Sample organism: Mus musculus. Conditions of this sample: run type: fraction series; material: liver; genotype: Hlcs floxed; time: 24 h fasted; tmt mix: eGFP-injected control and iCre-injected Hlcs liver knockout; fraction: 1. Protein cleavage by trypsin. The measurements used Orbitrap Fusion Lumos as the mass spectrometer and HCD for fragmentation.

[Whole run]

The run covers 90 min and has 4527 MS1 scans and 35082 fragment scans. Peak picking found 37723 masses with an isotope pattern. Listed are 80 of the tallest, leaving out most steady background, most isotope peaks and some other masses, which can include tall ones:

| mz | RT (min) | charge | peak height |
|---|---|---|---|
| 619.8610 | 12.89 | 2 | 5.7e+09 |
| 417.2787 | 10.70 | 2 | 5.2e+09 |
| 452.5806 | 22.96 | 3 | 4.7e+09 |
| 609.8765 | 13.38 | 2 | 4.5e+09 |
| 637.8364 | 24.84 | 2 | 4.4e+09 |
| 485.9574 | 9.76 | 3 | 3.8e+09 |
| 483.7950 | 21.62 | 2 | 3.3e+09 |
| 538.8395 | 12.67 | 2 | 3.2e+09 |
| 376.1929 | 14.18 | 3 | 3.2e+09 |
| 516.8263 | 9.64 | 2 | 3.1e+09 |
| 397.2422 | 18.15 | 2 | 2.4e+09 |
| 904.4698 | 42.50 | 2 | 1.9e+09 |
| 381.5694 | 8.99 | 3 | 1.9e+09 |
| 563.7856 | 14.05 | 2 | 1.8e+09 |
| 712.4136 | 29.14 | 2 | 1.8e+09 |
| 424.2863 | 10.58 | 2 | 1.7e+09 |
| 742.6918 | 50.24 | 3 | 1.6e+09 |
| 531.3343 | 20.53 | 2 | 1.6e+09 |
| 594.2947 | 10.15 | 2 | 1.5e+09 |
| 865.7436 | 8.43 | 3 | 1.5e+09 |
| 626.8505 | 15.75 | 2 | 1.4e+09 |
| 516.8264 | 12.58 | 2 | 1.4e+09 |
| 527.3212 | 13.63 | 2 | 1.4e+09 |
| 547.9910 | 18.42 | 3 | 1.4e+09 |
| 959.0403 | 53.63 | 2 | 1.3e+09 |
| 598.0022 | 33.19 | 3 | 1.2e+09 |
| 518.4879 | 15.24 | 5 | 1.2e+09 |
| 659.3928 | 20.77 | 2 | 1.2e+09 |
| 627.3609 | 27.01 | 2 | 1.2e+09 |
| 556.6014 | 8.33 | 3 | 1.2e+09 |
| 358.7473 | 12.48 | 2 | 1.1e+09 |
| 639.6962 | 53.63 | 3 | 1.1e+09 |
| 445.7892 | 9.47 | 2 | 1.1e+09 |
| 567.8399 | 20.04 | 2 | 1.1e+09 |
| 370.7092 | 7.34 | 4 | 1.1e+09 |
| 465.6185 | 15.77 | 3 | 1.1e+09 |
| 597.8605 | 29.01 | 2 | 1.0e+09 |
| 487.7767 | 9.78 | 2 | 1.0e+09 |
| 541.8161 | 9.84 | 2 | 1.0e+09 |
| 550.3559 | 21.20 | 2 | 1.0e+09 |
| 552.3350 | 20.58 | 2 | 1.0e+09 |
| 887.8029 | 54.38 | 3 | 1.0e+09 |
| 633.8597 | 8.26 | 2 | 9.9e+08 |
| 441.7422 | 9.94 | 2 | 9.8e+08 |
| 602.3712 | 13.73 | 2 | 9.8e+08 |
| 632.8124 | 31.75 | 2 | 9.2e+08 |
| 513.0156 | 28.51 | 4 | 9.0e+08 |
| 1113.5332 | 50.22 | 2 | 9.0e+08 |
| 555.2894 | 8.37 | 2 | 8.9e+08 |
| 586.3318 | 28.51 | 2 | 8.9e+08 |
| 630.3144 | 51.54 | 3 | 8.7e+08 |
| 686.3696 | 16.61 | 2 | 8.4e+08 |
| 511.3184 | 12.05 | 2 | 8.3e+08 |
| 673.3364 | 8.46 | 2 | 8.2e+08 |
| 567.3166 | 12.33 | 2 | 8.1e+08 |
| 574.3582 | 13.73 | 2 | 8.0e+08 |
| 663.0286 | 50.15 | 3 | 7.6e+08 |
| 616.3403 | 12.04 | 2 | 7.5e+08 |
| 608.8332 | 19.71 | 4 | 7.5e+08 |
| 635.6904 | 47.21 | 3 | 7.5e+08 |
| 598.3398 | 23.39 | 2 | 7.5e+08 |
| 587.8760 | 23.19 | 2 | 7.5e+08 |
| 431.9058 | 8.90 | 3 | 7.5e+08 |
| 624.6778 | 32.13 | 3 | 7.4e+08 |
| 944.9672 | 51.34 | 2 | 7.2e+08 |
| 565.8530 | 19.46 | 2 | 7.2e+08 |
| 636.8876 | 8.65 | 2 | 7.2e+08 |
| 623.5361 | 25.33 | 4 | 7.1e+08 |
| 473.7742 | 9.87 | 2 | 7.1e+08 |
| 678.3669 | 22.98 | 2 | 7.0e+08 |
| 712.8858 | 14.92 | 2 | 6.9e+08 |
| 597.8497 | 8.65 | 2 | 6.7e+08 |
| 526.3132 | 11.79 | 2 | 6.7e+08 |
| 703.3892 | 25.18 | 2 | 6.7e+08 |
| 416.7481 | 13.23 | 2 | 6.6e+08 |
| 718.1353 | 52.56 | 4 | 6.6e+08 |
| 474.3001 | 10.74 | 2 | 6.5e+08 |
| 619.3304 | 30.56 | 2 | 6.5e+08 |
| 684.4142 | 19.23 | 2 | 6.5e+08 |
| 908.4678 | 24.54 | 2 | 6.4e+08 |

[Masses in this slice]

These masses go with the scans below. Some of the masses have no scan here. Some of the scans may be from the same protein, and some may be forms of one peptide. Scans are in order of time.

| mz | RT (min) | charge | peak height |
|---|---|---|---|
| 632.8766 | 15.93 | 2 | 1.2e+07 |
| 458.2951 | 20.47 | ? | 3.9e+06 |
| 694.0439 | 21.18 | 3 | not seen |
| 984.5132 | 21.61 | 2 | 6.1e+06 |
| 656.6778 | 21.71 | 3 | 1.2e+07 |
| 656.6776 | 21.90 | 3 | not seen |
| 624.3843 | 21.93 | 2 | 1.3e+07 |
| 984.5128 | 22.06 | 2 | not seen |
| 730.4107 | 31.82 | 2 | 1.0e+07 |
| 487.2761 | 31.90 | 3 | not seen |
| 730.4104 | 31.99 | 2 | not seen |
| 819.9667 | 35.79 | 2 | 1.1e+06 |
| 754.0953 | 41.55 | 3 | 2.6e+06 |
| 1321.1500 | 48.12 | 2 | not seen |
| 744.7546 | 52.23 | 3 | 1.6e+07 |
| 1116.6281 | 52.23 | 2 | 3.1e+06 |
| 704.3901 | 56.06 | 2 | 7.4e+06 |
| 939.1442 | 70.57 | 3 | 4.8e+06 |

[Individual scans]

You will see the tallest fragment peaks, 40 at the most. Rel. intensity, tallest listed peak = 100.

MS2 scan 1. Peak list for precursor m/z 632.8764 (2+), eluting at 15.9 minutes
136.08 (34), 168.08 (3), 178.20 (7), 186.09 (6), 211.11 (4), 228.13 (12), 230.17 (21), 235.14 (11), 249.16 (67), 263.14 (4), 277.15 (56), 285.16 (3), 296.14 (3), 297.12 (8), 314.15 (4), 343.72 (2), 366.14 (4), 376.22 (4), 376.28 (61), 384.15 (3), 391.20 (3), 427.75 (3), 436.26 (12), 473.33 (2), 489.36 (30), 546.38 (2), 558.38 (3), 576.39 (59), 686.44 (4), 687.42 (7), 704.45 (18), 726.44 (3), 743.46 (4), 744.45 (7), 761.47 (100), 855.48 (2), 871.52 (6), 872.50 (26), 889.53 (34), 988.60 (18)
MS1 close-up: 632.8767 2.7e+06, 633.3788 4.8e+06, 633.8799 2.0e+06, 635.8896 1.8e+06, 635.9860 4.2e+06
Fragment matches:
* 136.08 = imm(Y)
* 186.09 = internal QG
* 228.13 = internal VQ
* 230.17 = tag ion
* 235.14 = internal YV-CO
* 249.16 = a2
* 263.14 = internal YV
* 277.15 = b2
* 285.16 = internal VQG
* 314.15 = internal QGQ
* 343.72 = y4-H2O(2+)
* 376.22 = b3
* 376.28 = y1
* 391.20 = internal YVQ
* 436.26 = y6-H2O(2+)
* 489.36 = y2
* 558.38 = y3-H2O
* 576.39 = y3
* 686.44 = y4-H2O
* 687.42 = y4-NH3
* 704.45 = y4
* 743.46 = y5-H2O
* 744.45 = y5-NH3
* 761.47 = y5
* 871.52 = y6-H2O
* 872.50 = y6-NH3
* 889.53 = y6
* 988.60 = y7
Putative IDs:
  IYVQGQSLK[TMT6plex] | 0.99

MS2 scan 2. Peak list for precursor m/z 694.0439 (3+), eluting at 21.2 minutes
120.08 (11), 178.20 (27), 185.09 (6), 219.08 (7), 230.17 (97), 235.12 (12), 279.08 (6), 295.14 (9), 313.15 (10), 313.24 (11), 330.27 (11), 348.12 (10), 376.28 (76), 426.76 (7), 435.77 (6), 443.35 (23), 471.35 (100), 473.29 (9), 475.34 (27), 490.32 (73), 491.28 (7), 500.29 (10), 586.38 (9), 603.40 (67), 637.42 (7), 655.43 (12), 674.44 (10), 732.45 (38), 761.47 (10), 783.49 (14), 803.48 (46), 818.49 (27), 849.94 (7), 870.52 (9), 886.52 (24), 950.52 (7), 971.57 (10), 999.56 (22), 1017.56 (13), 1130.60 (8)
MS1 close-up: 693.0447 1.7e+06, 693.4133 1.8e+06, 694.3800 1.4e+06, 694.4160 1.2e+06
Fragment matches:
* 185.09 = internal PS
* 219.08 = internal M[Oxidation]A
* 230.17 = tag ion
* 279.08 = internal MM[Oxidation]
* 295.14 = internal PSQ-H2O
* 313.15 = internal PSQ
* 330.27 = a1
* 348.12 = internal SEM
* 376.28 = y1
* 426.76 = b6-H2O(2+)
* 435.77 = b6(2+)
* 443.35 = a2
* 471.35 = b2
* 473.29 = y2-NH3
* 490.32 = y2
* 491.28 = b7-H2O(2+)
* 500.29 = b7(2+)
* 586.38 = y3-NH3
* 603.40 = y3
* 637.42 = b4-H2O
* 655.43 = b4
* 732.45 = y4
* 783.49 = b5
* 803.48 = y5
* 870.52 = b6
* 886.52 = y6-CH4SO
* 950.52 = y6
* 971.57 = a7
* 999.56 = b7
* 1017.56 = y7-CH4SO
* 1130.60 = b8
Putative IDs:
  K[TMT6plex]LPSQSEMM[Oxidation]AEINK[TMT6plex] | 0.80
  [TMT6plex]-KLPSQSEMM[Oxidation]AEINK[TMT6plex] | 0.15

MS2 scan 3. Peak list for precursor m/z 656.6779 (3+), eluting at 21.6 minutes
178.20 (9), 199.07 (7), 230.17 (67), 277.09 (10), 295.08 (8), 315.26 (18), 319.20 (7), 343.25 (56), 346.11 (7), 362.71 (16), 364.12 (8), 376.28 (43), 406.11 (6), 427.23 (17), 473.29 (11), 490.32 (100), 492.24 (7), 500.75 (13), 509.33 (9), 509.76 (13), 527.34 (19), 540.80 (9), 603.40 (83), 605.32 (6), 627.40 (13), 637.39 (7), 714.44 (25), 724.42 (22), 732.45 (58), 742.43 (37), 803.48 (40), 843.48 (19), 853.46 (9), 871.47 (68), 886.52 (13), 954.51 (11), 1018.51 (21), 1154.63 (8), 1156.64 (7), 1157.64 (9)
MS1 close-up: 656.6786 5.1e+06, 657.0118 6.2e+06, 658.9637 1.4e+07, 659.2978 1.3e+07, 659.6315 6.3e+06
Fragment matches:
* 230.17 = tag ion
* 277.09 = internal EM[Oxidation]
* 295.08 = internal M[Oxidation]M[Oxidation]
* 315.26 = a1
* 343.25 = b1
* 346.11 = internal SEM[Oxidation]-H2O
* 364.12 = internal SEM[Oxidation]
* 376.28 = y1
* 473.29 = y2-NH3
* 490.32 = y2
* 509.33 = b3-H2O
* 527.34 = b3
* 603.40 = y3
* 637.39 = b4-H2O
* 714.44 = y4-H2O
* 724.42 = b5-H2O
* 732.45 = y4
* 742.43 = b5
* 803.48 = y5
* 843.48 = a6
* 853.46 = b6-H2O
* 871.47 = b6
* 886.52 = y6-CH4SO
* 954.51 = b7-CH4SO
* 1018.51 = b7
Putative IDs:
  [TMT6plex]-LPSQSEM[Oxidation]M[Oxidation]AEINK[TMT6plex] | 0.99

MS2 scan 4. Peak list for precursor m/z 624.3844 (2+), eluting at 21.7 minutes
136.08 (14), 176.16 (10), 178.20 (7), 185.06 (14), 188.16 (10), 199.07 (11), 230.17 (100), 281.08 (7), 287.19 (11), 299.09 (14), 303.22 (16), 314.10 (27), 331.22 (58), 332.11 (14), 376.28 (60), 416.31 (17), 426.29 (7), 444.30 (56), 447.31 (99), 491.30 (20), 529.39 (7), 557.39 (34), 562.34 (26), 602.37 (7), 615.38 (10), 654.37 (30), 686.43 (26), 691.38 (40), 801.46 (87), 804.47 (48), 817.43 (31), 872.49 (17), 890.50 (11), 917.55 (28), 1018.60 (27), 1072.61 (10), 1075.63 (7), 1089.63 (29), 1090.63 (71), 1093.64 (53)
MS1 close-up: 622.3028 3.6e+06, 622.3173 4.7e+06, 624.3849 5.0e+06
Fragment matches:
* 230.17 = tag ion
* 303.22 = a1
* 331.22 = b1
* 376.28 = y1
* 416.31 = a2
* 426.29 = b2-H2O
* 444.30 = b2
* 447.31 = y2
* 529.39 = a3
* 557.39 = b3
* 562.34 = y3
* 615.38 = prec-H2O(2+)
* 686.43 = b4
* 691.38 = y4
* 801.46 = b5
* 804.47 = y5
* 872.49 = b6
* 917.55 = y6
Putative IDs:
  [TMT6plex]-TIIEDAK[TMT6plex] | 0.99

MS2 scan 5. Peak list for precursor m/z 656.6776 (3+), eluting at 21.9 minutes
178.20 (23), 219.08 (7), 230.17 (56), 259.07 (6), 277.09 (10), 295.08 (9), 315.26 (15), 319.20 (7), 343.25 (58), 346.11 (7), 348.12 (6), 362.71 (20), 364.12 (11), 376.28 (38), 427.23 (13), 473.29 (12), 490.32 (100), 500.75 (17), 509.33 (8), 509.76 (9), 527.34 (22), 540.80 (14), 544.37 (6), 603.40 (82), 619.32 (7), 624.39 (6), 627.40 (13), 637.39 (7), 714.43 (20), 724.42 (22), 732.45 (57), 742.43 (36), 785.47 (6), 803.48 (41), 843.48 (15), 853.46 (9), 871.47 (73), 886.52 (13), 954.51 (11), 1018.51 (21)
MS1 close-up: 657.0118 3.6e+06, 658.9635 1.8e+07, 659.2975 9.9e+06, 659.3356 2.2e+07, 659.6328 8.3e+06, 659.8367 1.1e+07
The same precursor as scan 3 and at about the same time. Recurring here: scan 3's b5, b6, b7, y1, y2, y3, y4 and y5.
Fragment matches:
* 219.08 = internal M[Oxidation]A
* 230.17 = tag ion
* 259.07 = internal EM[Oxidation]-H2O
* 277.09 = internal EM[Oxidation]
* 295.08 = internal M[Oxidation]M[Oxidation]
* 315.26 = a1
* 343.25 = b1
* 346.11 = internal SEM[Oxidation]-H2O
* 348.12 = internal M[Oxidation]AE
* 364.12 = internal SEM[Oxidation]
* 376.28 = y1
* 473.29 = y2-NH3
* 490.32 = y2
* 509.33 = b3-H2O
* 527.34 = b3
* 603.40 = y3
* 637.39 = b4-H2O
* 714.43 = y4-H2O
* 724.42 = b5-H2O
* 732.45 = y4
* 742.43 = b5
* 785.47 = y5-H2O
* 803.48 = y5
* 843.48 = a6
* 853.46 = b6-H2O
* 871.47 = b6
* 886.52 = y6-CH4SO
* 954.51 = b7-CH4SO
* 1018.51 = b7
Putative IDs:
  [TMT6plex]-LPSQSEM[Oxidation]M[Oxidation]AEINK[TMT6plex] | 0.99

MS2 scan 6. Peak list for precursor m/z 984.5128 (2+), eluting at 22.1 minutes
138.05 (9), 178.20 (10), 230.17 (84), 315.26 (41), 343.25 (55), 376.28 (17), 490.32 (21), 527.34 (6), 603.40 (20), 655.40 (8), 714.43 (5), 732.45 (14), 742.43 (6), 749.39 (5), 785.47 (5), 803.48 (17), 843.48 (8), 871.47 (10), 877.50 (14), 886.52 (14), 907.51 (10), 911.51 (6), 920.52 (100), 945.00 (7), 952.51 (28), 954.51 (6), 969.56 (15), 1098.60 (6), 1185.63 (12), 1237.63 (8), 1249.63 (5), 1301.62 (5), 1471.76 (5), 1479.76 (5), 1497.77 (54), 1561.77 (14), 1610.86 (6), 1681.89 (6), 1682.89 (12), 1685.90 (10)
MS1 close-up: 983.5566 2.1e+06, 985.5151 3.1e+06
The same neutral mass as scan 5, at another charge and at about the same time. Recurring here: that scan's b3, b5, b6, y1, y2, y3, y4 and y5.
Fragment matches:
* 230.17 = tag ion
* 315.26 = a1
* 343.25 = b1
* 376.28 = y1
* 490.32 = y2
* 527.34 = b3
* 603.40 = y3
* 655.40 = b4
* 714.43 = y4-H2O
* 732.45 = y4
* 742.43 = b5
* 785.47 = y5-H2O
* 803.48 = y5
* 843.48 = a6
* 871.47 = b6
* 886.52 = y6-CH4SO
* 952.51 = prec-CH4SO(2+)
* 954.51 = b7-CH4SO
* 1249.63 = y9-CH4SO
* 1301.62 = b10-CH4SO
* 1561.77 = y12-CH4SO
Putative IDs:
  [TMT6plex]-LPSQSEM[Oxidation]M[Oxidation]AEINK[TMT6plex] | 0.99

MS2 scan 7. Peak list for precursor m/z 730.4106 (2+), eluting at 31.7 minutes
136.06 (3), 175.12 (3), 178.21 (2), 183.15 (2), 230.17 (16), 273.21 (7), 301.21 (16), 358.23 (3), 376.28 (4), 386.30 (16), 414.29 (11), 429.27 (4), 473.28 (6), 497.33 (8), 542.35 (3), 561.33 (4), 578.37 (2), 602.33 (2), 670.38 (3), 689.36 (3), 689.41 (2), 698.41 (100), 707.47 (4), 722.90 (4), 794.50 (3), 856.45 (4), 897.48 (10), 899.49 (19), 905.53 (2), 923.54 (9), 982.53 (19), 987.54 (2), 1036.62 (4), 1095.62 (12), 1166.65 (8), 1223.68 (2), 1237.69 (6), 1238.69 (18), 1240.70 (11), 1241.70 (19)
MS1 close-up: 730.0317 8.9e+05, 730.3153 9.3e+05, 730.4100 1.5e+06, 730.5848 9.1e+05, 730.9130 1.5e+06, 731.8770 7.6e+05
Fragment matches:
* 175.12 = y1
* 230.17 = tag ion
* 273.21 = a1
* 301.21 = b1
* 386.30 = a2
* 414.29 = b2
* 473.28 = y4
* 497.33 = b3-CH4SO
* 561.33 = b3
* 602.33 = y5
* 689.36 = y6
* 698.41 = prec-CH4SO(2+)
* 707.47 = b5-CH4SO
* 794.50 = b6-CH4SO
* 899.49 = y8
* 923.54 = b7-CH4SO
* 982.53 = y9-CH4SO
* 987.54 = b7
* 1036.62 = b8-CH4SO
* 1095.62 = y10-CH4SO
Putative IDs:
  [TMT6plex]-AIM[Oxidation]PISELQGR | 0.99

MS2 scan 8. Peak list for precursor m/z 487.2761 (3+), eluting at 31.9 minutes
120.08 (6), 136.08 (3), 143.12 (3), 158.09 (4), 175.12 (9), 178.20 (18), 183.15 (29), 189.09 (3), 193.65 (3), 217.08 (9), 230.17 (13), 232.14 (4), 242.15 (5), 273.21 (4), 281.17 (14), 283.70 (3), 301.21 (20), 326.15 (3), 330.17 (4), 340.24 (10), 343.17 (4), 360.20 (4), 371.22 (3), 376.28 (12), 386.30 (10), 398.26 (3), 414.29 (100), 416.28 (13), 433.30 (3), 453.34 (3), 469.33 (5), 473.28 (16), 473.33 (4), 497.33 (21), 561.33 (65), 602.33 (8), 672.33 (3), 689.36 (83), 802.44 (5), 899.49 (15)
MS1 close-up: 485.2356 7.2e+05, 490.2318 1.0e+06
The same neutral mass as scan 7, at another charge and at about the same time. Recurring here: scan 7's b1, b2, b3, y1, y4, y5, y6 and y8.
Fragment matches:
* 158.09 = y1-NH3
* 175.12 = y1
* 189.09 = internal SE-CO
* 217.08 = internal SE
* 230.17 = tag ion
* 232.14 = y2
* 242.15 = internal LQ
* 273.21 = a1
* 301.21 = b1
* 330.17 = internal ISE
* 343.17 = y3-NH3
* 360.20 = y3
* 386.30 = a2
* 414.29 = b2
* 473.28 = y4
* 497.33 = b3-CH4SO
* 561.33 = b3
* 602.33 = y5
* 672.33 = y6-NH3
* 689.36 = y6
* 802.44 = y7
* 899.49 = y8
Putative IDs:
  [TMT6plex]-AIM[Oxidation]PISELQGR | 0.99

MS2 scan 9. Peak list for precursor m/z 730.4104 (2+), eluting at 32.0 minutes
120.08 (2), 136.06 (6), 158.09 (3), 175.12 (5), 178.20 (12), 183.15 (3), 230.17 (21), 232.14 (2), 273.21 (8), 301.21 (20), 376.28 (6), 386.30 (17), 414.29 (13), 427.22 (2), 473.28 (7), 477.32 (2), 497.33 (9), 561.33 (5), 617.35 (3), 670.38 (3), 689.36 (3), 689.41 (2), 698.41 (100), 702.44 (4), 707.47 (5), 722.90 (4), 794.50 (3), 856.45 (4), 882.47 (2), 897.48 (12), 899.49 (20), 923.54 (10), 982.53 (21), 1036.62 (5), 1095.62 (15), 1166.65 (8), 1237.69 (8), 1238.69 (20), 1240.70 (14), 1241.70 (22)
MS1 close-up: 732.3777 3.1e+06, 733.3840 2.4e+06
The same neutral mass as scan 8, in a different charge state and at about the same time. Recurring here: scan 8's b1, b2, b3, y1, y2, y4, y6 and y8.
Fragment matches:
* 158.09 = y1-NH3
* 175.12 = y1
* 230.17 = tag ion
* 232.14 = y2
* 273.21 = a1
* 301.21 = b1
* 386.30 = a2
* 414.29 = b2
* 427.22 = internal PISE
* 473.28 = y4
* 497.33 = b3-CH4SO
* 561.33 = b3
* 689.36 = y6
* 698.41 = prec-CH4SO(2+)
* 707.47 = b5-CH4SO
* 794.50 = b6-CH4SO
* 882.47 = y8-NH3
* 899.49 = y8
* 923.54 = b7-CH4SO
* 982.53 = y9-CH4SO
* 1036.62 = b8-CH4SO
* 1095.62 = y10-CH4SO
Putative IDs:
  [TMT6plex]-AIM[Oxidation]PISELQGR | 0.99

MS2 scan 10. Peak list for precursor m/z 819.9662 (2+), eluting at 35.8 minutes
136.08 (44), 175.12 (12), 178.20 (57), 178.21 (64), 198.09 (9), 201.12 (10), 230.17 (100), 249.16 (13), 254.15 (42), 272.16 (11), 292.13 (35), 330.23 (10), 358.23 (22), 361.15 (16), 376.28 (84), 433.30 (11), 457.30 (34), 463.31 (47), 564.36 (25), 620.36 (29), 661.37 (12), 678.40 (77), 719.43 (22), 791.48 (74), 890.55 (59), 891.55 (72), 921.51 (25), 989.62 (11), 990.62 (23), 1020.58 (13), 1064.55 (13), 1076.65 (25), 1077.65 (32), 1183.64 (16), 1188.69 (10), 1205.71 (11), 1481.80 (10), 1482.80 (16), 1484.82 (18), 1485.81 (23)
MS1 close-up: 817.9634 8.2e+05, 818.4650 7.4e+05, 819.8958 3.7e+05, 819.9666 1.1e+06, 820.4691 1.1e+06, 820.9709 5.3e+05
Fragment matches:
* 136.08 = imm(Y)
* 201.12 = internal SI
* 230.17 = tag ion
* 254.15 = b3-H2O
* 272.16 = b3
* 292.13 = internal YQ
* 376.28 = y1
* 463.31 = y2
* 564.36 = y3
* 661.37 = y4-NH3
* 678.40 = y4
* 791.48 = y5
* 890.55 = y6
* 989.62 = y7
* 1076.65 = y8
* 1077.65 = y8 iso1
Putative IDs:
  ASIYQSVVINTSK[TMT6plex] | 0.99

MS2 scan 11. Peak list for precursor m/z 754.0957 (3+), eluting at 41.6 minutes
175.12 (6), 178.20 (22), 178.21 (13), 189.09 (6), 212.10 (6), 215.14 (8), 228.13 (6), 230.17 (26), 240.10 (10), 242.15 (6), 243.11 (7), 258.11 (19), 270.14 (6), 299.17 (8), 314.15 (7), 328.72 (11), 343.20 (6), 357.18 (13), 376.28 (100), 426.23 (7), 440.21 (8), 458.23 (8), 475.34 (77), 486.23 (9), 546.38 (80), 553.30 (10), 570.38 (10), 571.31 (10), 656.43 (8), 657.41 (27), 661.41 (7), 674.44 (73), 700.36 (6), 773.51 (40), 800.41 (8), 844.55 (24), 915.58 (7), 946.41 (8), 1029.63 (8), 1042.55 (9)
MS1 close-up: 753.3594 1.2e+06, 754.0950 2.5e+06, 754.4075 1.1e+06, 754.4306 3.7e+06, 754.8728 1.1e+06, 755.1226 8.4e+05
Fragment matches:
* 189.09 = b2
* 215.14 = internal TL
* 228.13 = internal VQ
* 230.17 = tag ion
* 242.15 = internal LQ
* 243.11 = internal QN
* 258.11 = b3-H2O
* 299.17 = internal AVQ
* 314.15 = internal AQN
* 343.20 = internal TLQ
* 357.18 = b4-H2O
* 376.28 = y1
* 458.23 = b5-H2O
* 475.34 = y2
* 546.38 = y3
* 571.31 = b6-H2O
* 656.43 = y4-H2O
* 657.41 = y4-NH3
* 674.44 = y4
* 773.51 = y5
* 800.41 = b8-H2O
* 844.55 = y6
* 915.58 = y7
* 1029.63 = y8
Putative IDs:
  TSSVTLQTITAQNAAVQAVK[TMT6plex] | 0.90

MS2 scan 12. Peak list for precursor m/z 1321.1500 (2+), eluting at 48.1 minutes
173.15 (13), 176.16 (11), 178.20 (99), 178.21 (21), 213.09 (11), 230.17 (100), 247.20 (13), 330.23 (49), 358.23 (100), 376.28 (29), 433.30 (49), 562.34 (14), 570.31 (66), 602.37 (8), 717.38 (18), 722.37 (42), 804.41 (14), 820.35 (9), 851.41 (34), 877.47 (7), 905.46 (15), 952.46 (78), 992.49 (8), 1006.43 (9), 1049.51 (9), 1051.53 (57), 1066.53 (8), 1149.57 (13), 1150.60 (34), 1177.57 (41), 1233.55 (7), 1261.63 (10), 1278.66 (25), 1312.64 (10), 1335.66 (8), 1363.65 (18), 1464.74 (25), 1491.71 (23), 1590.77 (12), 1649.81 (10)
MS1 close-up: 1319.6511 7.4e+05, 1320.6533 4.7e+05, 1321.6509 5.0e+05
Fragment matches:
* 213.09 = internal PD
* 230.17 = tag ion
* 330.23 = a1
* 358.23 = b1
* 376.28 = y1
* 433.30 = y2
* 562.34 = y3
* 570.31 = b3
* 717.38 = b4
* 722.37 = y4
* 804.41 = b5
* 851.41 = y5
* 877.47 = a6
* 905.46 = b6
* 952.46 = y6
* 992.49 = b7
* 1049.51 = b8
* 1051.53 = y7
* 1149.57 = a9
* 1150.60 = y8
* 1177.57 = b9
* 1261.63 = y9-NH3
* 1278.66 = y9
* 1312.64 = prec-NH3(2+)
* 1335.66 = a10
* 1363.65 = b10
* 1464.74 = y10
* 1491.71 = b11
* 1590.77 = b12
* 1649.81 = y12
Putative IDs:
  [TMT6plex]-QPDFSTSGQWQVVTEC[Carbamidomethyl]EGK[TMT6plex] | 0.99

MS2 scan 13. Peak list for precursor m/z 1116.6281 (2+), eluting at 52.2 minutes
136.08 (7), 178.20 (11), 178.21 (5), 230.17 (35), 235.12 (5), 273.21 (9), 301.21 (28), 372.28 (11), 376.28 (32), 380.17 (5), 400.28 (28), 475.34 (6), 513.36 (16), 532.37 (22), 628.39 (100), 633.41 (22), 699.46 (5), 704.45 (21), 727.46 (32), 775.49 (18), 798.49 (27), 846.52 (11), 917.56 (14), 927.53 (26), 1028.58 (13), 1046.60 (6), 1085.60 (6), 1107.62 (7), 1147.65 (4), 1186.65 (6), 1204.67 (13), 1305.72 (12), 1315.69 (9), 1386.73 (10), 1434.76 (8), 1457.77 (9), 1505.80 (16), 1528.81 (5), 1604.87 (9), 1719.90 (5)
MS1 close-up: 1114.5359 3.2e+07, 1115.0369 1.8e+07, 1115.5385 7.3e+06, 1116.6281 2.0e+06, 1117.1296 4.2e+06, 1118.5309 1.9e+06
Fragment matches:
* 230.17 = tag ion
* 273.21 = a1
* 301.21 = b1
* 372.28 = a2
* 376.28 = y1
* 400.28 = b2
* 475.34 = y2
* 513.36 = b3
* 532.37 = y3
* 628.39 = b4
* 633.41 = y4
* 699.46 = a5
* 704.45 = y5
* 727.46 = b5
* 775.49 = y6
* 798.49 = b6
* 846.52 = y7
* 917.56 = y8
* 927.53 = b7
* 1028.58 = b8
* 1046.60 = y9
* 1085.60 = b9
* 1107.62 = prec-H2O(2+)
* 1147.65 = y10
* 1186.65 = b10
* 1204.67 = y11
* 1305.72 = y12
* 1315.69 = b11
* 1386.73 = b12
* 1434.76 = y13
* 1457.77 = b13
* 1505.80 = y14
* 1528.81 = b14
* 1604.87 = y15
* 1719.90 = y16
Putative IDs:
  [TMT6plex]-AVLDVAETGTEAAAATGVK[TMT6plex] | 0.99

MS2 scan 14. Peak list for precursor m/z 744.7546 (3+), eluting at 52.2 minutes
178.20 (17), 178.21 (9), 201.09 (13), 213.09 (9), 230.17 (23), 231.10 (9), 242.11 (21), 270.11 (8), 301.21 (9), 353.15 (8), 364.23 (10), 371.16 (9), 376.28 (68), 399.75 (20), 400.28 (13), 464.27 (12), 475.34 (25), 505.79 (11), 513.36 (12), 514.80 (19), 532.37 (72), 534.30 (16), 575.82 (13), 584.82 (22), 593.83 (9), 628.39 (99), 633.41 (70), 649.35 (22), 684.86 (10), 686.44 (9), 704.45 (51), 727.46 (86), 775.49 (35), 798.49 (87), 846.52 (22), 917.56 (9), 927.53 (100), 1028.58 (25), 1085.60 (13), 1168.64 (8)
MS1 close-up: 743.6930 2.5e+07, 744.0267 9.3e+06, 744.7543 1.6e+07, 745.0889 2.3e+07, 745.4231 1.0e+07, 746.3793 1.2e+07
Same neutral mass as scan 13, at another charge and at about the same time. The peaks in common include scan 13's y1, y2, y3, y4, y5, y6, y7 and y8.
Fragment matches:
* 201.09 = internal AE
* 213.09 = internal ET-H2O
* 230.17 = tag ion
* 231.10 = internal ET
* 301.21 = b1
* 376.28 = y1
* 400.28 = b2
* 475.34 = y2
* 513.36 = b3
* 514.80 = y9-H2O(2+)
* 532.37 = y3
* 593.83 = y11-H2O(2+)
* 628.39 = b4
* 633.41 = y4
* 686.44 = y5-H2O
* 704.45 = y5
* 727.46 = b5
* 775.49 = y6
* 798.49 = b6
* 846.52 = y7
* 917.56 = y8
* 927.53 = b7
* 1028.58 = b8
* 1085.60 = b9
* 1168.64 = b10-H2O
Putative IDs:
  [TMT6plex]-AVLDVAETGTEAAAATGVK[TMT6plex] | 0.99

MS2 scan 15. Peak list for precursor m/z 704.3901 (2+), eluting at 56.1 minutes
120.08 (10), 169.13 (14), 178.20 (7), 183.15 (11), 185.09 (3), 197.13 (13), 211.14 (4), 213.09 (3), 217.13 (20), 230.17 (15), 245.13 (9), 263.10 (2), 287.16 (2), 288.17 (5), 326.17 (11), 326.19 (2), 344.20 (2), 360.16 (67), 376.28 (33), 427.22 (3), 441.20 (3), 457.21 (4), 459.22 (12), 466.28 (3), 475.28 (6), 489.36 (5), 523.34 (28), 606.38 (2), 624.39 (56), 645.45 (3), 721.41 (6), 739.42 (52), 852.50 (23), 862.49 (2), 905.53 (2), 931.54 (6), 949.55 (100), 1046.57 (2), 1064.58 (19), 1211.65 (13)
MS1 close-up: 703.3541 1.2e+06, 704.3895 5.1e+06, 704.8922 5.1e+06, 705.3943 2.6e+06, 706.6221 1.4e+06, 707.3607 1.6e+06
Fragment matches:
* 120.08 = imm(F)
* 169.13 = a2
* 183.15 = internal PL-CO
* 185.09 = internal DP-CO
* 197.13 = b2
* 211.14 = internal PL
* 213.09 = internal DP
* 217.13 = internal PF-CO
* 230.17 = tag ion
* 245.13 = internal PF
* 263.10 = internal FD
* 326.17 = internal DPL
* 326.19 = b3-H2O
* 344.20 = b3
* 360.16 = internal PFD
* 376.28 = y1
* 427.22 = internal PLDT
* 441.20 = internal DPLD
* 457.21 = internal PFDP
* 459.22 = b4
* 466.28 = y6-H2O(2+)
* 475.28 = y6(2+)
* 523.34 = y2
* 606.38 = y3-H2O
* 624.39 = y3
* 721.41 = y4-H2O
* 739.42 = y4
* 852.50 = y5
* 931.54 = y6-H2O
* 949.55 = y6
* 1046.57 = y7-H2O
* 1064.58 = y7
* 1211.65 = y8
Putative IDs:
  VPFDPLDTFK[TMT6plex] | 0.99

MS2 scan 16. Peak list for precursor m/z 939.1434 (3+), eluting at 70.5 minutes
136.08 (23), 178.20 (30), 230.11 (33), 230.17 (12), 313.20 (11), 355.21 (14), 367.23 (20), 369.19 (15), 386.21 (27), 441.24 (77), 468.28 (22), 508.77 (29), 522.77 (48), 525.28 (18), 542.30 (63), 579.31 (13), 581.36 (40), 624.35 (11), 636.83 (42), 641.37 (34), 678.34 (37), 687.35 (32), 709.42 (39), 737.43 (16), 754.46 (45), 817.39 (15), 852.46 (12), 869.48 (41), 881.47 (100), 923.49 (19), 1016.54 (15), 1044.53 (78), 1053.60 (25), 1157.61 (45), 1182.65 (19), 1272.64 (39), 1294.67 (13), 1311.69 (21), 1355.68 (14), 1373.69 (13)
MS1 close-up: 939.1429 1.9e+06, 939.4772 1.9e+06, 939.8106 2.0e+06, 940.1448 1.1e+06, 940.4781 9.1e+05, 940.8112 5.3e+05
Fragment matches:
* 136.08 = imm(Y)
* 230.11 = y2
* 230.17 = tag ion
* 313.20 = internal GVR
* 355.21 = b4(2+)
* 367.23 = b1
* 369.19 = y3-NH3
* 386.21 = y3
* 441.24 = b6(2+)
* 468.28 = b2
* 522.77 = b7(2+)
* 525.28 = y5-NH3
* 542.30 = y5
* 579.31 = b8(2+)
* 581.36 = b3
* 624.35 = y6-NH3
* 636.83 = b9(2+)
* 641.37 = y6
* 678.34 = b10-H2O(2+)
* 687.35 = b10(2+)
* 709.42 = b4
* 737.43 = y7-NH3
* 754.46 = y7
* 817.39 = b12(2+)
* 852.46 = y8-NH3
* 869.48 = y8
* 881.47 = b6
* 923.49 = y9-NH3
* 1016.54 = a7
* 1044.53 = b7
* 1053.60 = y10
* 1157.61 = b8
* 1182.65 = y11
* 1272.64 = b9
* 1294.67 = y12-NH3
* 1311.69 = y12
* 1355.68 = b10-H2O
* 1373.69 = b10
Putative IDs:
  [TMT6plex]-HTIQGDYIDTMEEIADLVGVRPN | 0.99

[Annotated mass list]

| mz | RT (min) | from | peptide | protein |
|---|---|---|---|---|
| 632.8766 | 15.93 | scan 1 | IYVQGQSLK[TMT6plex] | a variant or close relative of Cfh |
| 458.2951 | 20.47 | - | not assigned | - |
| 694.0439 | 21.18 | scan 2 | K[TMT6plex]LPSQSEMM[Oxidation]AEINK[TMT6plex] (site uncertain) | Fmo5 |
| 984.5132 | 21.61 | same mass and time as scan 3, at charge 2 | [TMT6plex]-LPSQSEM[Oxidation]M[Oxidation]AEINK[TMT6plex] | Fmo5 |
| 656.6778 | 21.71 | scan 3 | [TMT6plex]-LPSQSEM[Oxidation]M[Oxidation]AEINK[TMT6plex] | Fmo5 |
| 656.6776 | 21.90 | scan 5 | [TMT6plex]-LPSQSEM[Oxidation]M[Oxidation]AEINK[TMT6plex] | Fmo5 |
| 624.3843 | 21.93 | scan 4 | [TMT6plex]-TIIEDAK[TMT6plex] | Immt |
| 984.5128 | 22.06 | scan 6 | [TMT6plex]-LPSQSEM[Oxidation]M[Oxidation]AEINK[TMT6plex] | Fmo5 |
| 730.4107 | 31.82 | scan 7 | [TMT6plex]-AIM[Oxidation]PISELQGR | Fmo5 |
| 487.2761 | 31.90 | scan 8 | [TMT6plex]-AIM[Oxidation]PISELQGR | Fmo5 |
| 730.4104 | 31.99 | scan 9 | [TMT6plex]-AIM[Oxidation]PISELQGR | Fmo5 |
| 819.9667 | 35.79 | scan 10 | ASIYQSVVINTSK[TMT6plex] | Fmo5 |
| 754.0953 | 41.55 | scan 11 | TSSVTLQTITAQNAAVQAVK[TMT6plex] | Immt |
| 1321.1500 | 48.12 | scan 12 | [TMT6plex]-QPDFSTSGQWQVVTEC[Carbamidomethyl]EGK[TMT6plex] | Fmo5 |
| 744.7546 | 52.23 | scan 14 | [TMT6plex]-AVLDVAETGTEAAAATGVK[TMT6plex] | Serpina3n |
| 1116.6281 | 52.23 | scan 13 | [TMT6plex]-AVLDVAETGTEAAAATGVK[TMT6plex] | Serpina3n |
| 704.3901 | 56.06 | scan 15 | VPFDPLDTFK[TMT6plex] | Serpina3n |
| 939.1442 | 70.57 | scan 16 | [TMT6plex]-HTIQGDYIDTMEEIADLVGVRPN | Fmo5 |

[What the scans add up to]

- Scans 2, 3, 5, 6, 7, 8, 9, 10, 12 and 16: 6 peptides of Flavin-containing monooxygenase 5 (Fmo5, P97872). These scans cover residues 53-65, 117-135, 377-387, 398-411 and 426-448 of its 533 residues.
- Scans 4 and 11: 2 peptides of MICOS complex subunit Mic60 (Immt, Q8CAQ8). These scans cover residues 230-249 and 306-312 of its 757 residues.
- Scans 13, 14 and 15: 2 peptides of Serine protease inhibitor A3N (Serpina3n, Q91WP6). These scans cover residues 217-226 and 359-377 of its 418 residues.